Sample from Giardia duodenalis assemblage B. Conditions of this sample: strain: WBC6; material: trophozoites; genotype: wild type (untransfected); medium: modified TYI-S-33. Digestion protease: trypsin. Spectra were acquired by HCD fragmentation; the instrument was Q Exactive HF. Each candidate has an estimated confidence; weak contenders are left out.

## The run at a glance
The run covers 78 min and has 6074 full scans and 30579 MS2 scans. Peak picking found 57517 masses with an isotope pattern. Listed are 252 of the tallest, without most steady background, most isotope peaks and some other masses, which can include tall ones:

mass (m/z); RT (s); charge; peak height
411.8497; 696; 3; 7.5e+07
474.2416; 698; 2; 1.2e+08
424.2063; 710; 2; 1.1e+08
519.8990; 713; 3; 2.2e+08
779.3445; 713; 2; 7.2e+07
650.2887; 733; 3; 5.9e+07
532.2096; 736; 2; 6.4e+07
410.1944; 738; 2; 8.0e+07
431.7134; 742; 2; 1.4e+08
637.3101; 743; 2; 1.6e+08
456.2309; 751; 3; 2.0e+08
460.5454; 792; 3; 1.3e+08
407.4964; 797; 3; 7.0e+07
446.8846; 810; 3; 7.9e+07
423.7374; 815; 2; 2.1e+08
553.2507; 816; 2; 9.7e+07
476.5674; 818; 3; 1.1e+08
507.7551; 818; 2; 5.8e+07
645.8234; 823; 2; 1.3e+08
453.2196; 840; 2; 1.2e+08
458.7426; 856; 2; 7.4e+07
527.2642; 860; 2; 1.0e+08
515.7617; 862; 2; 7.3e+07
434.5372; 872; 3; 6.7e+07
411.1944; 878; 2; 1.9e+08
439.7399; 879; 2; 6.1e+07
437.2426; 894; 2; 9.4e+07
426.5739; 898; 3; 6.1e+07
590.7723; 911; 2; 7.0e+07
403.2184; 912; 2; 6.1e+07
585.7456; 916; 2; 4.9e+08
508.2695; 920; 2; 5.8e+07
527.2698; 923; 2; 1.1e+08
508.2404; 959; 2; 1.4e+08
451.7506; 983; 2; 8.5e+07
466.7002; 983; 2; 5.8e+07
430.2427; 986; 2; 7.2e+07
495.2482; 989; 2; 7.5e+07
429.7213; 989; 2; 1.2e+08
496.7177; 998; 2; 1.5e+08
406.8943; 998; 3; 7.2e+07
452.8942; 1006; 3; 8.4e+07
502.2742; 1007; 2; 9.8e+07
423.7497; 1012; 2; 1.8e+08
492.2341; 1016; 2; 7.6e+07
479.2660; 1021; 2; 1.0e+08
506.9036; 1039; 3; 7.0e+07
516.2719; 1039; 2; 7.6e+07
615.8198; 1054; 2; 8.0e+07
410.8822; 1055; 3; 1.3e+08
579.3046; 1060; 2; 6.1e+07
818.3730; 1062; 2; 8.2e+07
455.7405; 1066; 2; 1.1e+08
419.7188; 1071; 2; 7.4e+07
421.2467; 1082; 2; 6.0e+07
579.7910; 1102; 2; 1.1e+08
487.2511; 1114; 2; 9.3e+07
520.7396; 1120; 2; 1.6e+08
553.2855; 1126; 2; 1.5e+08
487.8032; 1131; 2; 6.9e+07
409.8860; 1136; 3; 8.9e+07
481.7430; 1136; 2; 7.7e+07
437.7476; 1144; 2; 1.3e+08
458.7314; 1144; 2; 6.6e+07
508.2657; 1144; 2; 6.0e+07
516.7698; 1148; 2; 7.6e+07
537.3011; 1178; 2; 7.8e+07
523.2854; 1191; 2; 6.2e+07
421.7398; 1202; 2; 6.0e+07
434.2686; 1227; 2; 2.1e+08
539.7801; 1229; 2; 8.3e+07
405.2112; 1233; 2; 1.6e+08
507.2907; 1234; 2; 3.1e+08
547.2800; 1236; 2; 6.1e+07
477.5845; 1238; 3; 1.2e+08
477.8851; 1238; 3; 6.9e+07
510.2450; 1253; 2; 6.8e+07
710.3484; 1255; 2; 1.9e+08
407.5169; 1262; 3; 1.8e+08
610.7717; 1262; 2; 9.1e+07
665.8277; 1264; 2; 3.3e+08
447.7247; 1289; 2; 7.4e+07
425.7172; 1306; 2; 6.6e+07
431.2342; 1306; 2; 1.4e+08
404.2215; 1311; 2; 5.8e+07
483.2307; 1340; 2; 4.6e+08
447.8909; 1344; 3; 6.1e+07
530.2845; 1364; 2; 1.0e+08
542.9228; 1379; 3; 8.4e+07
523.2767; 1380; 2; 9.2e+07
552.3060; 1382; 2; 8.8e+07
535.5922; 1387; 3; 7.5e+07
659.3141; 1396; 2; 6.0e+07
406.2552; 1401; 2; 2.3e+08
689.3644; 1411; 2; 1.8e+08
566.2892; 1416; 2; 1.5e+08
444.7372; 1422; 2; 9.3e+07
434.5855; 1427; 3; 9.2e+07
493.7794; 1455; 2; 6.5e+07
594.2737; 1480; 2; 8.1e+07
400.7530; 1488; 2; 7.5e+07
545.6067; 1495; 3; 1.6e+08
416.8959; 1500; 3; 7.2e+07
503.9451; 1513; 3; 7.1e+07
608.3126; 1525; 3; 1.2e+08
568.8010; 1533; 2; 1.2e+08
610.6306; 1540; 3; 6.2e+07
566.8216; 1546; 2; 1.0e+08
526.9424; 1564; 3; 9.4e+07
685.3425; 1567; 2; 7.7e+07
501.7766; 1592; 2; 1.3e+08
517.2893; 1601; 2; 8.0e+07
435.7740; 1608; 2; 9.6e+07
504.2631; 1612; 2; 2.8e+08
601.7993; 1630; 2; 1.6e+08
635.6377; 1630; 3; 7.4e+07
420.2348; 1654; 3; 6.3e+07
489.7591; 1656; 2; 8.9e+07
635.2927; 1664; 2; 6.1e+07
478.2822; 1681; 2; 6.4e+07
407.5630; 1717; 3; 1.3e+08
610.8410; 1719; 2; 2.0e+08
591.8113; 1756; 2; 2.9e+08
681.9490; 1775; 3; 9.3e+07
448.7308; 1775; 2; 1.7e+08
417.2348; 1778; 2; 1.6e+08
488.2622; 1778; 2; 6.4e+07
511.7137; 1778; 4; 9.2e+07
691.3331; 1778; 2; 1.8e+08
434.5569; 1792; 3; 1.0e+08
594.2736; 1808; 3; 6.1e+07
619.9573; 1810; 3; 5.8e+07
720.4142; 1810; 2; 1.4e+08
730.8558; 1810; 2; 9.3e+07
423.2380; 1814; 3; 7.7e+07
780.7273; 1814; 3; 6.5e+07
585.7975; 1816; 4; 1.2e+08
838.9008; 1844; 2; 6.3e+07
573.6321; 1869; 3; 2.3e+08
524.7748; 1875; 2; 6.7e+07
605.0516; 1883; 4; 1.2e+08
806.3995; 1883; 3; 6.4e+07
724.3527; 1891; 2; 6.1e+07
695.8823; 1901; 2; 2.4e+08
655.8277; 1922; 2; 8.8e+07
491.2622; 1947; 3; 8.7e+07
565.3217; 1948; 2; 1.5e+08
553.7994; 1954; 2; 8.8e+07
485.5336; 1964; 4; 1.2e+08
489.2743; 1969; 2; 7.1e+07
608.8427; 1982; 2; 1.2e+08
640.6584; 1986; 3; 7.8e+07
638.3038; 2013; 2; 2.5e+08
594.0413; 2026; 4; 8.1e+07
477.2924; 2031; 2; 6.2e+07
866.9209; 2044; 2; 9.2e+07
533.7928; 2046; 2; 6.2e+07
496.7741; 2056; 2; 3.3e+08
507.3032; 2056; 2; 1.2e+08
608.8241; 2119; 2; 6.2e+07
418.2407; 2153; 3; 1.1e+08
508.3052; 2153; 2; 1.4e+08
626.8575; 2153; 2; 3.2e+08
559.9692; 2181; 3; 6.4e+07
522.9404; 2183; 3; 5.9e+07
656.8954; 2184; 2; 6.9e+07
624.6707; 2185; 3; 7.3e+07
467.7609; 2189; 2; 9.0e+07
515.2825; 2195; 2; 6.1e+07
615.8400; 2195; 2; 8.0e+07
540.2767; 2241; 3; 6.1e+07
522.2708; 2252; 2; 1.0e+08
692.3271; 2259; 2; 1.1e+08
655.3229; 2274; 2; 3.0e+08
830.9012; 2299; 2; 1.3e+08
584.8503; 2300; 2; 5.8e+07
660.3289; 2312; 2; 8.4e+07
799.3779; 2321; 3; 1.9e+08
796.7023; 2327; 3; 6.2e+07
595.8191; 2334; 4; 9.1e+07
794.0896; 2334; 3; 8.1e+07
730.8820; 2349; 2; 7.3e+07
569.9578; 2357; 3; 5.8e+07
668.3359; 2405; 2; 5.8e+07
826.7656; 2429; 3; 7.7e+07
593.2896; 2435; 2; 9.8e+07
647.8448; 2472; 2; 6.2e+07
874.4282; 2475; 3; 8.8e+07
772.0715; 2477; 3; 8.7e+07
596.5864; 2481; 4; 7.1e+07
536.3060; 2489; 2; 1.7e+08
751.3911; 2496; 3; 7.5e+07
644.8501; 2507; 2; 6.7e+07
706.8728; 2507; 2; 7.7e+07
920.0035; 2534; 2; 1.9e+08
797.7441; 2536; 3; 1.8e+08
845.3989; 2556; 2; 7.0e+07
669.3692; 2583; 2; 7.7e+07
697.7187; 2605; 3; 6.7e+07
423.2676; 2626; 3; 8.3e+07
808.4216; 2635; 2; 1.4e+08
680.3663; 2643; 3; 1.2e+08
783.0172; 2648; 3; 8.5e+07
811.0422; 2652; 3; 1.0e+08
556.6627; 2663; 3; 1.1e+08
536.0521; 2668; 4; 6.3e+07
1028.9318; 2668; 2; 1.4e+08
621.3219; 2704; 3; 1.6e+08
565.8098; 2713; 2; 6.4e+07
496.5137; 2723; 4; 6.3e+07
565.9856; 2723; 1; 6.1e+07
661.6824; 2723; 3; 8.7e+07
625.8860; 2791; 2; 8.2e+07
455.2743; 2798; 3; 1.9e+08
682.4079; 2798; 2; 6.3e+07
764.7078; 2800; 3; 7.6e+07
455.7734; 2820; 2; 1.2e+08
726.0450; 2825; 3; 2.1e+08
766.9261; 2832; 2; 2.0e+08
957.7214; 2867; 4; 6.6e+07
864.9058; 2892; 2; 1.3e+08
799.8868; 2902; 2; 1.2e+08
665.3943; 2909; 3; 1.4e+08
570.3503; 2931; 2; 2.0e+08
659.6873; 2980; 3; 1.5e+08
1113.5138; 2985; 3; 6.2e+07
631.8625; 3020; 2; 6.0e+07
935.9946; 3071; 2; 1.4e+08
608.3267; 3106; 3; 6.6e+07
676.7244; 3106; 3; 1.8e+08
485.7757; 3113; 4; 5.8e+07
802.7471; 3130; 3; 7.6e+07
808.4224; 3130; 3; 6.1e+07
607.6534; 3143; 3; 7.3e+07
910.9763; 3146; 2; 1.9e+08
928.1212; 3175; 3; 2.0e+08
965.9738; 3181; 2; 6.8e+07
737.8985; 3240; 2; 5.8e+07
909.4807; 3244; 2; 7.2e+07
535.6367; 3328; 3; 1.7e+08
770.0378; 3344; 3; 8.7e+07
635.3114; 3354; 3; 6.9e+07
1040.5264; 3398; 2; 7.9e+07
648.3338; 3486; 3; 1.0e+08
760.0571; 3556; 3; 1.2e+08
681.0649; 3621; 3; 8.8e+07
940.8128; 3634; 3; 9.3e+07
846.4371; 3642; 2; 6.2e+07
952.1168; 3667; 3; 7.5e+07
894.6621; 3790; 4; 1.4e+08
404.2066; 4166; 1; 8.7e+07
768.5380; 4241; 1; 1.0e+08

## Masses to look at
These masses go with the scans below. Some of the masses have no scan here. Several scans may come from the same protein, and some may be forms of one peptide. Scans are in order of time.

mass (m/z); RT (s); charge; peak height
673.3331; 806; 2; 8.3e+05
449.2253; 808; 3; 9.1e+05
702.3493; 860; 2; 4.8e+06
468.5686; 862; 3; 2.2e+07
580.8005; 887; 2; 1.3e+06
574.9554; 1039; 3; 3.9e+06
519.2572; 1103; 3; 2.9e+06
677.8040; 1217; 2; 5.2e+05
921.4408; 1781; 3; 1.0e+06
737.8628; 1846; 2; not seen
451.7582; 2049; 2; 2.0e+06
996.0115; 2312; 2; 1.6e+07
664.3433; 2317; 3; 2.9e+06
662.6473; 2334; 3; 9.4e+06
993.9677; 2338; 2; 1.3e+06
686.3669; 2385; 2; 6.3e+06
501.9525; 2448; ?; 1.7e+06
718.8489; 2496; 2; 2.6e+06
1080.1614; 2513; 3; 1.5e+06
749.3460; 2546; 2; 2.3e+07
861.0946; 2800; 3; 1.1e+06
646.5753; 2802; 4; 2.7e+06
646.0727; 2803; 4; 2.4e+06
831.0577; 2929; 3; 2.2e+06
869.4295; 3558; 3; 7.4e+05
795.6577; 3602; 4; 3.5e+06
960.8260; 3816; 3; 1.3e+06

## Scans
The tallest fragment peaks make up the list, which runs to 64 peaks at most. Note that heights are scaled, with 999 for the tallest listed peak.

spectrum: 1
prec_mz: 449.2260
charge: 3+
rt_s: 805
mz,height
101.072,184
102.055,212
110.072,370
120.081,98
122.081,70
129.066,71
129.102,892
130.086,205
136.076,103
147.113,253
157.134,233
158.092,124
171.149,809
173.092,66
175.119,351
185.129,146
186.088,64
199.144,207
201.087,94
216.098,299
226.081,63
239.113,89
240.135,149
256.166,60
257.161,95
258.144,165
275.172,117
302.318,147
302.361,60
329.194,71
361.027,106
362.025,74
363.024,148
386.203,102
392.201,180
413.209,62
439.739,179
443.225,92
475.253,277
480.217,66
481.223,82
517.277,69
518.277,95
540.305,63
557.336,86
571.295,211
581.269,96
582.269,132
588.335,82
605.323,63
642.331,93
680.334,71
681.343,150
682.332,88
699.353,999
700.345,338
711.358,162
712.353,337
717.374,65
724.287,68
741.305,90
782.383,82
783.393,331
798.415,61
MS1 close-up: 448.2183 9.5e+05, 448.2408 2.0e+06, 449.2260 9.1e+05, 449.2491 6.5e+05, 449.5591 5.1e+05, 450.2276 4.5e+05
Fragment annotation: y1 = 147.113 | y2 = 275.172 | y4 = 475.253 | y5 = 588.335 | y6 = 717.374 | y1-18 = 129.102 | y1-17 = 130.086 | y2-18 = 257.161 | y2-17 = 258.144 | y3-18 = 386.203 | y6-17 = 700.345 | b2-17 = 226.081 | b6-17 = 741.305 | a1 = 101.072 | parent-18^3 = 443.225 | E immonium = 102.055
Peptide matches:
1. QNEEKEIAEQK - confident
Probable co-eluting peptide: VVGAGANGPR (2+), giving y1 = 175.119 | b2 = 199.144 | b3 = 256.166 | y3 = 329.194 | y6 = 571.295 | y7 = 642.331 | y8 = 699.353

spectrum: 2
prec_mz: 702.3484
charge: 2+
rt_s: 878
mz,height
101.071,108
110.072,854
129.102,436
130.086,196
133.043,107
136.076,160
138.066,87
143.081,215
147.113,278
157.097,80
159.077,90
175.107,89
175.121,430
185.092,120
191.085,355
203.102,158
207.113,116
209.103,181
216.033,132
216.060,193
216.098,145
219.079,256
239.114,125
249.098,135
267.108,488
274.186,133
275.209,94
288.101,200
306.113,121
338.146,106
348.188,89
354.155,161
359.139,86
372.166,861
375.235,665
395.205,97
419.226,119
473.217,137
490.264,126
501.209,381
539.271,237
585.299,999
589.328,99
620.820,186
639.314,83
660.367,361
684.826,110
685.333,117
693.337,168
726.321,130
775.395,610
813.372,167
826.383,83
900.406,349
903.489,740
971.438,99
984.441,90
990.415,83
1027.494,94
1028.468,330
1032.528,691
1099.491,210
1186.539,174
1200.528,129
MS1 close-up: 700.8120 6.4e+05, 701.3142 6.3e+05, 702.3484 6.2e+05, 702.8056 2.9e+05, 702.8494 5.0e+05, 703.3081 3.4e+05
Fragment annotation: y1 = 175.121 | y2 = 274.186 | y3 = 375.235 | y4 = 490.264 | y5 = 589.328 | y6 = 660.367 | y7 = 775.395 | y8 = 903.489 | y9 = 1032.528 | y10^2 = 585.299 | y11^2 = 620.820 | b3 = 372.166 | b4 = 501.209 | b3-18 = 354.155 | b6-18 = 726.321 | a2 = 207.113 | a4 = 473.217 | parent-18^2 = 693.337 | AH internal = 209.103 | HE-28 internal = 239.114 | HE-18 internal = 249.098 | HE internal = 267.108 | AHE internal = 338.146 | HEK internal = 395.205 | H immonium = 110.072 | Y immonium = 136.076
Peptide matches:
1. YAHEKDAVDTVR - confident
Probable co-eluting peptide: SMSAGASSSGYANSK (2+), giving y1 = 147.113 | b2 = 219.079 | b3 = 306.113 | y3 = 348.188 | y4 = 419.226 | y6 = 639.314 | y8 = 813.372 | y9 = 900.406 | y10 = 971.438 | y11 = 1028.468 | y13 = 1186.539

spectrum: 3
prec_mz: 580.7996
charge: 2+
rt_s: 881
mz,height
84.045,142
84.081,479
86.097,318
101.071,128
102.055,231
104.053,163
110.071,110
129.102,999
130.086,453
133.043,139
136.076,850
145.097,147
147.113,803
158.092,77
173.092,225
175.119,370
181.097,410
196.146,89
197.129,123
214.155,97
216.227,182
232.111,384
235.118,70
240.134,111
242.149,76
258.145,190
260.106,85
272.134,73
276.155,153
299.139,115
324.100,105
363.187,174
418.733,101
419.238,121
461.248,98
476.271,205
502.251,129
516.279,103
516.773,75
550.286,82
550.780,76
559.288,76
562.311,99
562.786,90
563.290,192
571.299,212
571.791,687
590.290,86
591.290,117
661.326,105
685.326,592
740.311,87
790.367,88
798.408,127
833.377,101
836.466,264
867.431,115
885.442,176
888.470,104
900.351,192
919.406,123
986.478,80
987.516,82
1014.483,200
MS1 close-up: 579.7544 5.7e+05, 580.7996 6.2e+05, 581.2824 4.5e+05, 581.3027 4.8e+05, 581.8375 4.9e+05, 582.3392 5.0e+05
Fragment annotation: y1 = 147.113 | y2 = 276.155 | y3 = 363.187 | y4 = 476.271 | y9^2 = 516.279 | b6 = 685.326 | b7 = 798.408 | b8 = 885.442 | b9 = 1014.483 | y1-18 = 129.102 | y1-17 = 130.086 | y2-18 = 258.145 | b8-18 = 867.431 | a1 = 102.055 | parent-18^2 = 571.791 | E-18 immonium = 84.045 | K-17 immonium = 84.081 | L/I immonium = 86.097
Peptide matches:
1. ERLNGDISEK - confident
Probable co-eluting peptide: QLEEAEANTR (2+), giving y1 = 175.119 | b2 = 242.149 | y4 = 461.248 | y5 = 590.290 | y6 = 661.326 | y7 = 790.367 | y8 = 919.406

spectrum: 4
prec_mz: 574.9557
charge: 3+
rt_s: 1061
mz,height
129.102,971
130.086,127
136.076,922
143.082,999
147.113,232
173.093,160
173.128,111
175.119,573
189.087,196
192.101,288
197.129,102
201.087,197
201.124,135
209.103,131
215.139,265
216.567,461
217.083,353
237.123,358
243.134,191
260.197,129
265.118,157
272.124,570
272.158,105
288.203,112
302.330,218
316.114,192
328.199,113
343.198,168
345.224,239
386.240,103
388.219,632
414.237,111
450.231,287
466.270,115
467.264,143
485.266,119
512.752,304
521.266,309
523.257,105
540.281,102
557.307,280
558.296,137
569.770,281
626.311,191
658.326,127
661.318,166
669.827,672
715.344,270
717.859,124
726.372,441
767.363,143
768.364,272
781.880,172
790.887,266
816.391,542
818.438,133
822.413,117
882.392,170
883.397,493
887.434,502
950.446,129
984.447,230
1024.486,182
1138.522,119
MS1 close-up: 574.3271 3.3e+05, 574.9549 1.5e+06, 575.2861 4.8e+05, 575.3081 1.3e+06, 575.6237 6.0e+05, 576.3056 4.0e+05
Fragment annotation: y1 = 175.119 | y4 = 450.231 | y5 = 521.266 | y6 = 658.326 | y7 = 715.344 | y8 = 816.391 | y9 = 887.434 | y10 = 1024.486 | y10^2 = 512.752 | y11 = 1138.522 | y11^2 = 569.770 | y12^2 = 626.311 | y13^2 = 669.827 | y14^2 = 726.372 | y15^2 = 790.887 | b2 = 143.082 | b3 = 272.124 | y13-17^2 = 661.318 | y14-17^2 = 717.859 | y15-18^2 = 781.880 | AT internal = 173.093 | LS-28 internal = 173.128 | ST internal = 189.087 | AE internal = 201.087 | LS internal = 201.124 | HA internal = 209.103 | EL-28 internal = 215.139 | EL internal = 243.134
Peptide matches:
1. AAELSLNHATGHASSTR - confident

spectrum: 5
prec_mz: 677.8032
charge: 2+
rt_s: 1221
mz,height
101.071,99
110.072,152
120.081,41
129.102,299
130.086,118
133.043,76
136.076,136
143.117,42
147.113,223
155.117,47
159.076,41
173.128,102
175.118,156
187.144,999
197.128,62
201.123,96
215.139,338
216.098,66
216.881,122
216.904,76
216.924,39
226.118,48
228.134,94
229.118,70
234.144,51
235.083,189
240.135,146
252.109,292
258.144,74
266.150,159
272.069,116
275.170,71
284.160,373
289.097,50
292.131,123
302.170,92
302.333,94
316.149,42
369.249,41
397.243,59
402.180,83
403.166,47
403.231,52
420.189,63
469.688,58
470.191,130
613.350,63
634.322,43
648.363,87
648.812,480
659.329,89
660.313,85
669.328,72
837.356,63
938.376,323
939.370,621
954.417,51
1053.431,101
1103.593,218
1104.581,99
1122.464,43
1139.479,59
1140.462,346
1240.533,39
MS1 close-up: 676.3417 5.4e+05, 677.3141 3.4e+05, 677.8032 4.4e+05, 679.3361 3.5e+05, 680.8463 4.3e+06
Fragment annotation: y1 = 147.113 | y2 = 275.170 | y6 = 837.356 | y8 = 1053.431 | y9 = 1140.462 | b2 = 215.139 | b3 = 302.170 | y1-18 = 129.102 | y1-17 = 130.086 | y2-17 = 258.144 | b2-18 = 197.128 | b3-18 = 284.160 | a2 = 187.144 | LSD internal = 316.149 | C[+57.0215]EL internal = 403.166 | Q immonium = 101.071 | C(cam) immonium = 133.043
Peptide matches:
1. TLSDTC[+57.0215]C[+57.0215]ELQK - confident

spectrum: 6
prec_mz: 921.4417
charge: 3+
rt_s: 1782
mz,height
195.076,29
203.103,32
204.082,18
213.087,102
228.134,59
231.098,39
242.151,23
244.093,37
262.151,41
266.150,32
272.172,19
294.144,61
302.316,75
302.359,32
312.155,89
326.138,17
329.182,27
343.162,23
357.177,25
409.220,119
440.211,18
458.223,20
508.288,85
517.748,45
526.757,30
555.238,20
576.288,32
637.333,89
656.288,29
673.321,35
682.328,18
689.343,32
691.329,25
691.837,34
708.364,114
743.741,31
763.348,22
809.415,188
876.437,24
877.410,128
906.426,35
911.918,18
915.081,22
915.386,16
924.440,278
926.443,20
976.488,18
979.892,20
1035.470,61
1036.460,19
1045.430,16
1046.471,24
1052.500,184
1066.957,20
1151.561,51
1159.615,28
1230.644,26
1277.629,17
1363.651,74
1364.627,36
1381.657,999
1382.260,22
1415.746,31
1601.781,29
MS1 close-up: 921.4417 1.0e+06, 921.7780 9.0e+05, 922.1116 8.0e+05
Fragment annotation: no ion series assigned
Peptide matches: no confident match

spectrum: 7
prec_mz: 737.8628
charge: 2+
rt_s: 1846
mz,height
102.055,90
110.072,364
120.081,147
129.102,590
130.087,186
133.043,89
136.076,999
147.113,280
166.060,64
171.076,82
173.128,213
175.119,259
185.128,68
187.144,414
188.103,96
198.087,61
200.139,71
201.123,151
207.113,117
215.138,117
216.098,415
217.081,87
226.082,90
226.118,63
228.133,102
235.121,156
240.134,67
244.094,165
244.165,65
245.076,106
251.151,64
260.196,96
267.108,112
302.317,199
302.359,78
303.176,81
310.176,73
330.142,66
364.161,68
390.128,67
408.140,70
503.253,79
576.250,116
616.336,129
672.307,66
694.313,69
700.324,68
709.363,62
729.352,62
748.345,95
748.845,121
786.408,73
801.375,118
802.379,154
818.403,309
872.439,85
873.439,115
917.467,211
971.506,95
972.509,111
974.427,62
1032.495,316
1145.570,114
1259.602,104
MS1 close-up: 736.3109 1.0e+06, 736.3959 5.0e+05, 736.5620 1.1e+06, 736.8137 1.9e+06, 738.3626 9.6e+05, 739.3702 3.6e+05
Fragment annotation: y1 = 175.119 | y2 = 303.176 | y4 = 503.253 | y5 = 616.336 | y7 = 818.403 | y8 = 917.467 | y9 = 1032.495 | y10 = 1145.570 | y11 = 1259.602 | b2 = 216.098 | b3 = 330.142 | y7-17 = 801.375 | b2-18 = 198.087 | a2 = 188.103 | parent-17^2 = 729.352 | E immonium = 102.055
Peptide matches:
1. NTNLDVSDIAEQR - confident

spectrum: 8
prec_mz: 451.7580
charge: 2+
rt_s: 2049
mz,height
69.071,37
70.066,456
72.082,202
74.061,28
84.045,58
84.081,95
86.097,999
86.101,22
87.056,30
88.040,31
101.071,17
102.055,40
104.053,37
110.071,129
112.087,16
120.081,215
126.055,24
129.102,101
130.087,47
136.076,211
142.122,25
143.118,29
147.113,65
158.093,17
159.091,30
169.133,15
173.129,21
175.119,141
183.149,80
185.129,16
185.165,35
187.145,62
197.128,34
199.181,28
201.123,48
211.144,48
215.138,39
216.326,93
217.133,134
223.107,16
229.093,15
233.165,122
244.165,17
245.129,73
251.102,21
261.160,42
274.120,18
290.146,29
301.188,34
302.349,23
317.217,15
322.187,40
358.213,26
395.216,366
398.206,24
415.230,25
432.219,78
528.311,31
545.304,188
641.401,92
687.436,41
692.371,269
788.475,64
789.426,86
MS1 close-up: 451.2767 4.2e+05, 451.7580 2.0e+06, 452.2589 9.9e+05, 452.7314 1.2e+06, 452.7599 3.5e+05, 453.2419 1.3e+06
Fragment annotation: y1 = 175.119 | y3 = 432.219 | y4 = 545.304 | y5 = 692.371 | y6 = 789.426 | y6^2 = 395.216 | b2 = 211.144 | b3 = 358.213 | y1-17 = 158.093 | a2 = 183.149 | PF-28 internal = 217.133 | FL-28 internal = 233.165 | PF internal = 245.129 | FL internal = 261.160 | P immonium = 70.066 | E-18 immonium = 84.045 | L/I immonium = 86.097 | Q immonium = 101.071 | E immonium = 102.055 | R-17 immonium = 112.087 | F immonium = 120.081
Peptide matches:
1. LPFLQER - confident

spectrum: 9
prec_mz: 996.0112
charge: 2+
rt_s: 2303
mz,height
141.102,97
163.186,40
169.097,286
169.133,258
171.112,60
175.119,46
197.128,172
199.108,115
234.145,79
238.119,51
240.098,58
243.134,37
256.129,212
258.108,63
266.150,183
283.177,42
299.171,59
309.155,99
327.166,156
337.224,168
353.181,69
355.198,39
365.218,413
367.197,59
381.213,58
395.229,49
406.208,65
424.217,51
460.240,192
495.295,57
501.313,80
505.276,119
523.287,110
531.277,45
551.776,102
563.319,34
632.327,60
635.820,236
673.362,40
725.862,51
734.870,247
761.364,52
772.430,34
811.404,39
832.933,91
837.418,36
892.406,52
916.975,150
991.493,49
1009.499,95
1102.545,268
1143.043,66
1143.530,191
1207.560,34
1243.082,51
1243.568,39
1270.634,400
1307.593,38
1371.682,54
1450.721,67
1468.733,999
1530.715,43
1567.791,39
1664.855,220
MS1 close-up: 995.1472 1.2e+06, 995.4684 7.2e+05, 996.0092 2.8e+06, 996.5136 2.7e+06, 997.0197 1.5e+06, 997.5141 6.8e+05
Fragment annotation: y2 = 234.145 | y4 = 460.240 | y5 = 531.277 | y6 = 632.327 | y7 = 761.364 | y8 = 892.406 | y10 = 1102.545 | y10^2 = 551.776 | y12 = 1270.634 | y12^2 = 635.820 | y13 = 1371.682 | y14 = 1468.733 | y14^2 = 734.870 | y15 = 1567.791 | y16 = 1664.855 | y16^2 = 832.933 | y18^2 = 916.975 | b3 = 256.129 | b4 = 327.166 | b5 = 424.217 | b6 = 523.287 | y14-18 = 1450.721 | y14-18^2 = 725.862 | b3-18 = 238.119 | b4-18 = 309.155 | b5-18 = 406.208 | b6-18 = 505.276 | a4 = 299.171 | a6 = 495.295 | AP-28 internal = 141.102 | AP internal = 169.097 | PV-28 internal = 169.133 | PT-28 internal = 171.112 | PV internal = 197.128 | PT internal = 199.108 | PAP internal = 266.150 | PAPV internal = 365.218 | PTPA internal = 367.197 | PVPT internal = 395.229 | PAPVPT internal = 563.319
Peptide matches:
1. SAPAPVPTPAPLMETAPESK - confident

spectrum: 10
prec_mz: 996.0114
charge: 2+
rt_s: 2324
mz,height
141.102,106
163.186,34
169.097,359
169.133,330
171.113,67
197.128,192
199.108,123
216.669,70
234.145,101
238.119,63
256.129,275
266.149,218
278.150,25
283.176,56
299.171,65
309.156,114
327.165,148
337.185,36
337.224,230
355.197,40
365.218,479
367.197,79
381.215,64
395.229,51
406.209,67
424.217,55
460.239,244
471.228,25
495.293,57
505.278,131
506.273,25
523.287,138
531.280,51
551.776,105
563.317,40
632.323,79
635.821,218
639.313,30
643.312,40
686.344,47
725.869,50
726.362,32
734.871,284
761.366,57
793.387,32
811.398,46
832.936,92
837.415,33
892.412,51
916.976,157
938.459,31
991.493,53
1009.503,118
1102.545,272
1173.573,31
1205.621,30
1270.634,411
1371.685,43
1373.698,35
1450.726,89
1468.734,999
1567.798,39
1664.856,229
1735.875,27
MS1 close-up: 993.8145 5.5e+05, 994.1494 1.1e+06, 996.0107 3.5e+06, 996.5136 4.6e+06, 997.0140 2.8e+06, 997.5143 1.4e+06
Same precursor as scan 9 and at about the same time. Recurring here: that scan's y12^2, y13, y14, y14^2, y15, y16, y16^2 and y18^2.
Fragment annotation: y2 = 234.145 | y4 = 460.239 | y5 = 531.280 | y6 = 632.323 | y7 = 761.366 | y8 = 892.412 | y10 = 1102.545 | y10^2 = 551.776 | y11 = 1173.573 | y12 = 1270.634 | y12^2 = 635.821 | y13 = 1371.685 | y13^2 = 686.344 | y14 = 1468.734 | y14^2 = 734.871 | y15 = 1567.798 | y16 = 1664.856 | y16^2 = 832.936 | y18^2 = 916.976 | b3 = 256.129 | b4 = 327.165 | b5 = 424.217 | b6 = 523.287 | y14-18 = 1450.726 | y14-18^2 = 725.869 | y14-17^2 = 726.362 | b3-18 = 238.119 | b4-18 = 309.156 | b5-18 = 406.209 | b6-18 = 505.278 | a4 = 299.171 | a6 = 495.293 | AP-28 internal = 141.102 | AP internal = 169.097 | PV-28 internal = 169.133 | PT-28 internal = 171.113 | PV internal = 197.128 | PT internal = 199.108 | PAP internal = 266.149 | APAP internal = 337.185 | PAPV internal = 365.218 | PTPA internal = 367.197 | PVPT internal = 395.229 | PLME internal = 471.228 | PAPVPT internal = 563.317 | PAPLME internal = 639.313 | PLMETA internal = 643.312
Peptide matches:
1. SAPAPVPTPAPLMETAPESK - confident

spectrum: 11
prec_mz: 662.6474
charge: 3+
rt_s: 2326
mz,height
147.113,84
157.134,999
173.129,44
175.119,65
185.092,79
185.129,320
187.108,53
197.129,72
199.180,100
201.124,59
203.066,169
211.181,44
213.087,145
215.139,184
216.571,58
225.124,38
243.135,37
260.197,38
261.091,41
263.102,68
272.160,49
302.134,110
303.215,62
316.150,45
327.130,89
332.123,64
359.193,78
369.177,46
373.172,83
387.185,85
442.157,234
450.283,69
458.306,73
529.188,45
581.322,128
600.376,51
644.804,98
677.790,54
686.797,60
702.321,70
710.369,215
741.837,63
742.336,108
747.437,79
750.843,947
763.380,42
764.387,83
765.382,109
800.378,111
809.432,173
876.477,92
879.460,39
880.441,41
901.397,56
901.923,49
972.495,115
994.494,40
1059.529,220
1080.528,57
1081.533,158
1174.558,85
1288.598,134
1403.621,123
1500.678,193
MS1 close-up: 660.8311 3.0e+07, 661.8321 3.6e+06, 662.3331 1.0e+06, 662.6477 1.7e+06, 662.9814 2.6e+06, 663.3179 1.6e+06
Fragment annotation: y1 = 147.113 | y2 = 303.215 | y3 = 450.283 | y4 = 581.322 | y5 = 710.369 | y6 = 809.432 | y7 = 972.495 | y8 = 1059.529 | y9 = 1174.558 | y10 = 1288.598 | y10^2 = 644.804 | y11 = 1403.621 | y11^2 = 702.321 | y12 = 1500.678 | y12^2 = 750.843 | y13^2 = 800.378 | b2 = 185.129 | b3 = 272.160 | b4 = 387.185 | y12-18^2 = 741.837 | y12-17^2 = 742.336 | b4-18 = 369.177 | a2 = 157.134 | a4 = 359.193 | IS-28 internal = 173.129 | PD-28 internal = 185.092 | VP internal = 197.129 | IS internal = 201.124 | SD internal = 203.066 | PD internal = 213.087 | EM internal = 261.091 | SDV internal = 302.134 | ISD internal = 316.150 | PDN internal = 327.130 | PDND internal = 442.157 | PDNDS internal = 529.188
Peptide matches:
1. AISDVPDNDSYVEMFRK - confident

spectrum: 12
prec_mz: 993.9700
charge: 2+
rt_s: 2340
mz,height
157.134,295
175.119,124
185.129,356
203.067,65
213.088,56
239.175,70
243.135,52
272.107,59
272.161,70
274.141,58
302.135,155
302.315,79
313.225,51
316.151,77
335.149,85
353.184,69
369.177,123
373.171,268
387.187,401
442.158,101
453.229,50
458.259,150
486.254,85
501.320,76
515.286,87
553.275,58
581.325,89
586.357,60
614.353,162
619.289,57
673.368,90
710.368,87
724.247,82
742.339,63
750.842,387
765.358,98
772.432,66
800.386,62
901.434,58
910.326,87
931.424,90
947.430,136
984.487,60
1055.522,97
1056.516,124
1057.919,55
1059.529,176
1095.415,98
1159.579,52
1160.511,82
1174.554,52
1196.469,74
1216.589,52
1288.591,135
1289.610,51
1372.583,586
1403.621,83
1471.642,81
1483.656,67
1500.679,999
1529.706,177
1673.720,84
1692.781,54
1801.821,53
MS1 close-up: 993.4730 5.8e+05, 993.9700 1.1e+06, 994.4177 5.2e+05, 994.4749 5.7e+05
Fragment annotation: y4 = 581.325 | y5 = 710.368 | y8 = 1059.529 | y9 = 1174.554 | y10 = 1288.591 | y11 = 1403.621 | y12 = 1500.679 | y12^2 = 750.842 | y13^2 = 800.386 | y15 = 1801.821 | b2 = 185.129 | b3 = 272.161 | b4 = 387.187 | b5 = 486.254 | y12-17 = 1483.656 | y12-17^2 = 742.339 | b4-18 = 369.177 | a2 = 157.134 | a5 = 458.259 | SD internal = 203.067 | PD internal = 213.088 | SDV internal = 302.135 | ISD internal = 316.151 | PDND internal = 442.158
Peptide matches:
1. AISDVPDNDSYVEMFRK as its M+1 isotope - confident

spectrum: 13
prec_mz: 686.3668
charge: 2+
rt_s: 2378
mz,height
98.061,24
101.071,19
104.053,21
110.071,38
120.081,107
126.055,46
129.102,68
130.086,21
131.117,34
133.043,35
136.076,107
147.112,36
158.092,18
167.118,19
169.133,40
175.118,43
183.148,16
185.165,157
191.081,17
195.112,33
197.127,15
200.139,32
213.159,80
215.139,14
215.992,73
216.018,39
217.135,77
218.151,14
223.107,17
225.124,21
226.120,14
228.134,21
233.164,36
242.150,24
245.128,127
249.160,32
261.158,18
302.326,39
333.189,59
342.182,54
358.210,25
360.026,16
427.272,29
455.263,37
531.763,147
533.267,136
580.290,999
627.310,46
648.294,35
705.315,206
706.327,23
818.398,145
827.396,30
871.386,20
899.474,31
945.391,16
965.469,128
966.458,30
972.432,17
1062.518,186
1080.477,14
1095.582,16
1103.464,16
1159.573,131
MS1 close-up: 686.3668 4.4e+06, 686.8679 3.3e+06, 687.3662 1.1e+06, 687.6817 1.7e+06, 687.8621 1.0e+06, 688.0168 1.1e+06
Fragment annotation: y1 = 175.118 | y3 = 333.189 | y5 = 533.267 | y6 = 648.294 | y7 = 705.315 | y8 = 818.398 | y9 = 965.469 | y10 = 1062.518 | y10^2 = 531.763 | y11 = 1159.573 | y11^2 = 580.290 | b2 = 213.159 | y1-17 = 158.092 | a2 = 185.165 | PP-28 internal = 167.118 | PP internal = 195.112 | PF-28 internal = 217.135 | FI-28 internal = 233.164 | PF internal = 245.128 | FI internal = 261.158 | PPF internal = 342.182 | PFI internal = 358.210 | IPPF internal = 455.263 | PPFIGD internal = 627.310 | F immonium = 120.081
Peptide matches:
1. VIPPFIGDAETGR - confident

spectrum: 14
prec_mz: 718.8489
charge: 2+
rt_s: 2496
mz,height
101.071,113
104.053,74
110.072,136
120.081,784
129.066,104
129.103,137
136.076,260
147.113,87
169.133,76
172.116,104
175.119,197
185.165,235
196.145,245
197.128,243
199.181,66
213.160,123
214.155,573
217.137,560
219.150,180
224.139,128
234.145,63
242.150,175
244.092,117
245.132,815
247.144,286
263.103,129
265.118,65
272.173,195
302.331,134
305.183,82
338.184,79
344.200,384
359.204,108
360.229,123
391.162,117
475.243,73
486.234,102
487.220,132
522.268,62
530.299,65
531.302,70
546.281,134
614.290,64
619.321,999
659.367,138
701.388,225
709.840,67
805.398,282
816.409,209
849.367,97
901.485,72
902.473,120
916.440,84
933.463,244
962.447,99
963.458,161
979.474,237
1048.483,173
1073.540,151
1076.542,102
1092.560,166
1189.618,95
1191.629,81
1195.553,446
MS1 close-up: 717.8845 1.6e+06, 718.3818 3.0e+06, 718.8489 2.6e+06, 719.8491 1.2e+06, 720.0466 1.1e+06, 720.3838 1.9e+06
Fragment annotation: y1 = 175.119 | y2 = 272.173 | y3 = 359.204 | y4 = 522.268 | y5 = 619.321 | y6 = 805.398 | y7 = 933.463 | y8 = 1048.483 | y9 = 1195.553 | b2 = 242.150 | y7-17 = 916.440 | b2-18 = 224.139 | b4-18 = 486.234 | b4-17 = 487.220 | b5-18 = 614.290 | a1 = 101.071 | a2 = 214.155 | parent-18^2 = 709.840 | DQ internal = 244.092 | FD internal = 263.103 | FDQ internal = 391.162 | F immonium = 120.081 | Y immonium = 136.076
Peptide matches:
1. QIFDQWPYSPR - confident

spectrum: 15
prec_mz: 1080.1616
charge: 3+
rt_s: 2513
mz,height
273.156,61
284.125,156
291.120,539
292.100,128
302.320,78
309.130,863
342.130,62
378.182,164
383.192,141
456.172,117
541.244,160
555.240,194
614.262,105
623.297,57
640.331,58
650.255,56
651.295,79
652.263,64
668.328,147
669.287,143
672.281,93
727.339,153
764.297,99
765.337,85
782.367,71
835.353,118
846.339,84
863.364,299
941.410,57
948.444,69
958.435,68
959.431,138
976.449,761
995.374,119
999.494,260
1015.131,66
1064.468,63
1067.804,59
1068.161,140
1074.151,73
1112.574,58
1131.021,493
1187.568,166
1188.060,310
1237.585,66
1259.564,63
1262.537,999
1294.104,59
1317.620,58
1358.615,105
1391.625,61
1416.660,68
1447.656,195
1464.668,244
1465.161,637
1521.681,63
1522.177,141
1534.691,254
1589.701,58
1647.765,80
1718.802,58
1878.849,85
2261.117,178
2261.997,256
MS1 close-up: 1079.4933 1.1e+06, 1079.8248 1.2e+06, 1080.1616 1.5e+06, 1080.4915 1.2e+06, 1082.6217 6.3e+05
Fragment annotation: y3 = 378.182 | y4 = 541.244 | y5 = 672.281 | y6 = 835.353 | y7 = 995.374 | y10 = 1262.537 | y12 = 1447.656 | y13 = 1534.691 | y14 = 1647.765 | y15 = 1718.802 | y16 = 1878.849 | y20^2 = 1131.021 | y21^2 = 1187.568 | y23^2 = 1294.104 | y26^2 = 1464.668 | y27^2 = 1521.681 | b3 = 309.130 | b6 = 650.255 | b7 = 764.297 | b8 = 863.364 | b9 = 976.449 | b12 = 1259.564 | b13 = 1358.615 | b15 = 1589.701 | b3-18 = 291.120 | b3-17 = 292.100 | b8-17 = 846.339 | b9-18 = 958.435 | b9-17 = 959.431 | SGK internal = 273.156 | PGE internal = 284.125 | PDE internal = 342.130 | PGEV internal = 383.192 | NPDE internal = 456.172 | PDENV internal = 555.240 | PGEVC[+57.0215]A internal = 614.262 | PDENVL internal = 668.328 | y21^2+i = 1188.060 | y26^2+i = 1465.161 | y27^2+i = 1522.177
Peptide matches:
1. GHNPDENVLPGEVC[+57.0215]ALSGKPAVC[+57.0215]YMYC[+57.0215]AK as its M+2 isotope - confident

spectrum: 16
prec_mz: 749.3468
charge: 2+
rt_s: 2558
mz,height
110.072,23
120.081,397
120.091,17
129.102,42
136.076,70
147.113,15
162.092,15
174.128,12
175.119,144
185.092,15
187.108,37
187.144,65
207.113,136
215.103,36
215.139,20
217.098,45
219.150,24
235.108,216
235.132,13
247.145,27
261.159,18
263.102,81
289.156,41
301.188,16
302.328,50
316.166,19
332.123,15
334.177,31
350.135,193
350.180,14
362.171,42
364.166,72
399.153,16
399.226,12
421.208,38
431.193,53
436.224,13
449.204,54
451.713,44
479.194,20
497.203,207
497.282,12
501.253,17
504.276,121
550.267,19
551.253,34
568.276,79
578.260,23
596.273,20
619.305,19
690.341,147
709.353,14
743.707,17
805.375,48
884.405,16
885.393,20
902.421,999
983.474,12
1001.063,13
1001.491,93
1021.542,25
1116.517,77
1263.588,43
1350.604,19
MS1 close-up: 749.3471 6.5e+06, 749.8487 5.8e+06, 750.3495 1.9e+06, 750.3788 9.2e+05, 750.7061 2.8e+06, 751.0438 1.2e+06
Fragment annotation: y1 = 175.119 | y4 = 504.276 | y5 = 619.305 | y6 = 690.341 | y7 = 805.375 | y8 = 902.421 | y8^2 = 451.713 | y9 = 1001.491 | y9^2 = 501.253 | y10 = 1116.517 | y11 = 1263.588 | b2 = 235.108 | b4 = 497.203 | b5 = 596.273 | y8-18 = 884.405 | y8-17 = 885.393 | y9-18 = 983.474 | b2-18 = 217.098 | b3-18 = 364.166 | b4-18 = 479.194 | b5-18 = 578.260 | a2 = 207.113 | a5 = 568.276 | DV-28 internal = 187.108 | TI-28 internal = 187.144 | DV internal = 215.103 | TI internal = 215.139 | FD internal = 263.102 | SFD-18 internal = 332.123 | SFD internal = 350.135 | FDV internal = 362.171 | PDAD internal = 399.153 | SFDV internal = 449.204 | F immonium = 120.081
Peptide matches:
1. FSFDVPDADTIDR - confident

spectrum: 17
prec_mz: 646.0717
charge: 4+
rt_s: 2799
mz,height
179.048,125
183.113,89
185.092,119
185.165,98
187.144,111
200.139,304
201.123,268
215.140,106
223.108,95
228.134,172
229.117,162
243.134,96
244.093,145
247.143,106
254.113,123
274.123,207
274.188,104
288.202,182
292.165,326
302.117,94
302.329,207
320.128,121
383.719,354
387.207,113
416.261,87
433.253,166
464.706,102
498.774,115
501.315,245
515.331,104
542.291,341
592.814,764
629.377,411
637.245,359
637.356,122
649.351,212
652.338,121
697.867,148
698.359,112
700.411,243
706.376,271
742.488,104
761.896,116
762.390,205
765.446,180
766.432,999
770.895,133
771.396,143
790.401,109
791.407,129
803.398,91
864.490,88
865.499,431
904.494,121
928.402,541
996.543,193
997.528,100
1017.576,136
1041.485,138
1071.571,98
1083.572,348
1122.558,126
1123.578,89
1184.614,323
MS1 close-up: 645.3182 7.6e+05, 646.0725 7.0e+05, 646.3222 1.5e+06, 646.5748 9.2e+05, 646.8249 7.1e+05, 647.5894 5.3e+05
Fragment annotation: y2 = 274.188 | y4 = 501.315 | y5 = 629.377 | y6 = 766.432 | y6^2 = 383.719 | y7 = 865.499 | y7^2 = 433.253 | y8 = 996.543 | y8^2 = 498.774 | y9 = 1083.572 | y9^2 = 542.291 | y10 = 1184.614 | y10^2 = 592.814 | y11^2 = 649.351 | y12^2 = 706.376 | y13^2 = 770.895 | b2 = 292.165 | b8 = 928.402 | b8^2 = 464.706 | b9 = 1041.485 | y12-17^2 = 697.867 | y13-18^2 = 761.896 | y13-17^2 = 762.390 | PS internal = 185.092 | LT-28 internal = 187.144 | NL-28 internal = 200.139 | DL-28 internal = 201.123 | LT internal = 215.140 | NL internal = 228.134 | DL internal = 229.117 | LE internal = 243.134 | EN internal = 244.093 | TSM-18 internal = 302.117 | TSM internal = 320.128 | PSSYSD internal = 637.245 | y13^2+i = 771.396
Peptide matches:
1. YKPSSYSDLENLTSMVHQNLVR - confident

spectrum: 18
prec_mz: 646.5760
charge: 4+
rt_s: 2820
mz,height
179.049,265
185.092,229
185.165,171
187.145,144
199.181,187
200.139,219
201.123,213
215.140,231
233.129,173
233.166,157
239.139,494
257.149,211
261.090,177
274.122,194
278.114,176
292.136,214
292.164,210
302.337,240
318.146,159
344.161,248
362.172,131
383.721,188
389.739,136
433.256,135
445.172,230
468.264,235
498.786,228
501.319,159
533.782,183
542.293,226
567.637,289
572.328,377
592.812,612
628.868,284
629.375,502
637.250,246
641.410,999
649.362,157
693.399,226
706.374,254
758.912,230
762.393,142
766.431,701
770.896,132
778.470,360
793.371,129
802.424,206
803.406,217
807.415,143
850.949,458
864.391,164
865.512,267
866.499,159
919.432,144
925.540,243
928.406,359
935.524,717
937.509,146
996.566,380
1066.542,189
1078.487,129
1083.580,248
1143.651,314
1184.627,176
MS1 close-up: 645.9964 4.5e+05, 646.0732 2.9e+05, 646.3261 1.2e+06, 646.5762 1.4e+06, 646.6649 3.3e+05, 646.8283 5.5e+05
Fragment annotation: y4 = 501.319 | y5 = 629.375 | y6 = 766.431 | y6^2 = 383.721 | y7 = 865.512 | y7^2 = 433.256 | y9 = 1083.580 | y9^2 = 542.293 | y10 = 1184.627 | y10^2 = 592.812 | y11^2 = 649.362 | y12^2 = 706.374 | y13^2 = 770.896 | b2 = 292.164 | b8 = 928.406 | b14^2 = 793.371 | y9-17 = 1066.542 | y9-17^2 = 533.782 | y13-17^2 = 762.393 | PSSYSD internal = 637.250
Peptide matches:
1. YKPSSYSDLENLTSMVHQNLVR as its M+2 isotope - confident
Probable co-eluting peptide: ATYNPYTAPSMEIFAFHPQLKR (4+), giving y5 = 641.410 | y6 = 778.470 | y7 = 925.540 | y9 = 1143.651

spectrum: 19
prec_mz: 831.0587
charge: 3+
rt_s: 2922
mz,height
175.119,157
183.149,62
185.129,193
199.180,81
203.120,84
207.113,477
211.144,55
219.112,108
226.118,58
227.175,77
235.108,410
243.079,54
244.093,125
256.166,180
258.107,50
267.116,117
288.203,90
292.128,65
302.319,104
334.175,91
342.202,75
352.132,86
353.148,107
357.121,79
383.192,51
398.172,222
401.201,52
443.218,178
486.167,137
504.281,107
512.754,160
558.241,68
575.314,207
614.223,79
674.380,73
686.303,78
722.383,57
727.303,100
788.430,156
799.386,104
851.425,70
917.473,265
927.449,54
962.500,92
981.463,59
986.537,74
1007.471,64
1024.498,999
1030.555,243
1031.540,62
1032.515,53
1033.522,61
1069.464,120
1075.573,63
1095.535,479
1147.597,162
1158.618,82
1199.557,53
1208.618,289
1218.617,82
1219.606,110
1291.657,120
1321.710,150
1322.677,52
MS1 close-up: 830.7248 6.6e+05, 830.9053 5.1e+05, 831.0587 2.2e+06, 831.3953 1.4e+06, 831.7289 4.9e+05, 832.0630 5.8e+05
Fragment annotation: y1 = 175.119 | y3 = 443.218 | y4 = 558.241 | y5 = 686.303 | y6 = 799.386 | y7 = 927.449 | y8 = 1024.498 | y8^2 = 512.754 | y9 = 1095.535 | y10 = 1208.618 | y11 = 1321.710 | b2 = 235.108 | b3 = 398.172 | y8-17 = 1007.471 | a2 = 207.113 | LA internal = 185.129 | LL-28 internal = 199.180 | PQ internal = 226.118 | LL internal = 227.175 | QD internal = 244.093 | AEG internal = 258.107 | GYA internal = 292.128 | GYL internal = 334.175 | YMG internal = 352.132
Peptide matches:
1. AYYMGYAEGYLLAPQIQDHMR as its M+1 isotope - confident

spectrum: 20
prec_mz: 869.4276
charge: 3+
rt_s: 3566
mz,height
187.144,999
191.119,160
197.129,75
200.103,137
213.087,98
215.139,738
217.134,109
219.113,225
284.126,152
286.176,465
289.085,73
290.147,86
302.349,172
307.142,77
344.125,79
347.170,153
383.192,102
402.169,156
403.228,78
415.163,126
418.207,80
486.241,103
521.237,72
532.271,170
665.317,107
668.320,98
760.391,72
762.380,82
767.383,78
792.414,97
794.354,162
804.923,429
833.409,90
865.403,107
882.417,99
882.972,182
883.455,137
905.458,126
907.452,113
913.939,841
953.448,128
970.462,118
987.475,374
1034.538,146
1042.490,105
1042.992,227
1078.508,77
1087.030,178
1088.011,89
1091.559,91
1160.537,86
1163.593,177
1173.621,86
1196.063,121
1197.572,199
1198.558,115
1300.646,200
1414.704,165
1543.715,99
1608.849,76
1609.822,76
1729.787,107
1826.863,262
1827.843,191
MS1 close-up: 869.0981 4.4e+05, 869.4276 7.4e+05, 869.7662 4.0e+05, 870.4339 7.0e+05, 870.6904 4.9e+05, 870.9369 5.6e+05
Fragment annotation: y2 = 290.147 | y3 = 403.228 | y4 = 532.271 | y6 = 792.414 | y8 = 1034.538 | y9 = 1163.593 | y10 = 1300.646 | y11 = 1414.704 | y12 = 1543.715 | y13 = 1729.787 | y13^2 = 865.403 | y14 = 1826.863 | y14^2 = 913.939 | y15^2 = 987.475 | y17^2 = 1087.030 | y18^2 = 1160.537 | y19^2 = 1196.063 | b2 = 215.139 | b3 = 286.176 | y16-18^2 = 1042.490 | y16-17^2 = 1042.992 | y17-17^2 = 1078.508 | b2-18 = 197.129 | b7-17 = 762.380 | a2 = 187.144 | AF-28 internal = 191.119 | AQ internal = 200.103 | AF internal = 219.113 | FAQ internal = 347.170 | AFAQ internal = 418.207
Peptide matches:
1. TLAFAQFPWENHEELFIELDR as its M+1 isotope - confident

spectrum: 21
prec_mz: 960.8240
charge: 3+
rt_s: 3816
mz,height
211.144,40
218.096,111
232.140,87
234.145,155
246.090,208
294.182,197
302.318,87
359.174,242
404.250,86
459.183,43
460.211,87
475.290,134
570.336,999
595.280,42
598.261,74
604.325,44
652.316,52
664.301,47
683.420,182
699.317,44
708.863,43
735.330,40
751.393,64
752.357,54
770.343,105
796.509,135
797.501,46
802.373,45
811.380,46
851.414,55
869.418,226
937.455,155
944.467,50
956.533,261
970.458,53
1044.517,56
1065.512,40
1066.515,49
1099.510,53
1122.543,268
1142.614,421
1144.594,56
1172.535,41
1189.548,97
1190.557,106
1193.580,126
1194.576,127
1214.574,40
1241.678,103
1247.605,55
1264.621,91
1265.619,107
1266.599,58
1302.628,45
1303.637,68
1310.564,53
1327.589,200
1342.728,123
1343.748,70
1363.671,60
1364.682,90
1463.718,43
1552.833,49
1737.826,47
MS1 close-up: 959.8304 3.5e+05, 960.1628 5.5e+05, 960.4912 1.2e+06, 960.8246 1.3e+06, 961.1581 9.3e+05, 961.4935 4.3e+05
Fragment annotation: y2 = 232.140 | y5 = 570.336 | y6 = 683.420 | y7 = 796.509 | y8 = 956.533 | y9 = 1142.614 | y10 = 1241.678 | y11 = 1342.728 | b5 = 598.261 | b6 = 699.317 | b7 = 770.343 | b8 = 869.418 | b9 = 970.458 | b10 = 1099.510 | b12 = 1327.589 | b12^2 = 664.301 | b16 = 1737.826 | b8-18 = 851.414 | b12-17 = 1310.564 | b15-17^2 = 811.380 | PL internal = 211.144 | TENN internal = 459.183
Peptide matches:
1. HTDLMTAVTENNPLTVWC[+57.0215]LIPLQGR as its M+1 isotope - confident

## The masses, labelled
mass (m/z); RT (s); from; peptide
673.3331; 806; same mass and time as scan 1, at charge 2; QNEEKEIAEQK
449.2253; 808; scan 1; QNEEKEIAEQK
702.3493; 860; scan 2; YAHEKDAVDTVR
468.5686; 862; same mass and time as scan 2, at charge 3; YAHEKDAVDTVR
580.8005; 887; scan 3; ERLNGDISEK
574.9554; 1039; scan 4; AAELSLNHATGHASSTR
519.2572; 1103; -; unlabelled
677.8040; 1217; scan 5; TLSDTC[+57.0215]C[+57.0215]ELQK
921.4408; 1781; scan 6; unlabelled
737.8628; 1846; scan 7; NTNLDVSDIAEQR
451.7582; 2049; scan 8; LPFLQER
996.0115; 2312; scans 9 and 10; SAPAPVPTPAPLMETAPESK
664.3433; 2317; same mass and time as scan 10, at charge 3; SAPAPVPTPAPLMETAPESK
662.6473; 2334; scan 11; AISDVPDNDSYVEMFRK
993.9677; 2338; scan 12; AISDVPDNDSYVEMFRK as its M+1 isotope
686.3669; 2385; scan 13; VIPPFIGDAETGR
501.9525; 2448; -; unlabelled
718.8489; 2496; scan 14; QIFDQWPYSPR
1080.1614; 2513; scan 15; GHNPDENVLPGEVC[+57.0215]ALSGKPAVC[+57.0215]YMYC[+57.0215]AK as its M+2 isotope
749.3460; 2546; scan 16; FSFDVPDADTIDR
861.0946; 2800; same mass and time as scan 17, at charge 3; YKPSSYSDLENLTSMVHQNLVR
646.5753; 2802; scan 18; YKPSSYSDLENLTSMVHQNLVR as its M+2 isotope
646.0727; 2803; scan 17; YKPSSYSDLENLTSMVHQNLVR
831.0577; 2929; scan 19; AYYMGYAEGYLLAPQIQDHMR as its M+1 isotope
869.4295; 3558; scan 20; TLAFAQFPWENHEELFIELDR as its M+1 isotope
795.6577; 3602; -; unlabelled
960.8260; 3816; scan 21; HTDLMTAVTENNPLTVWC[+57.0215]LIPLQGR as its M+1 isotope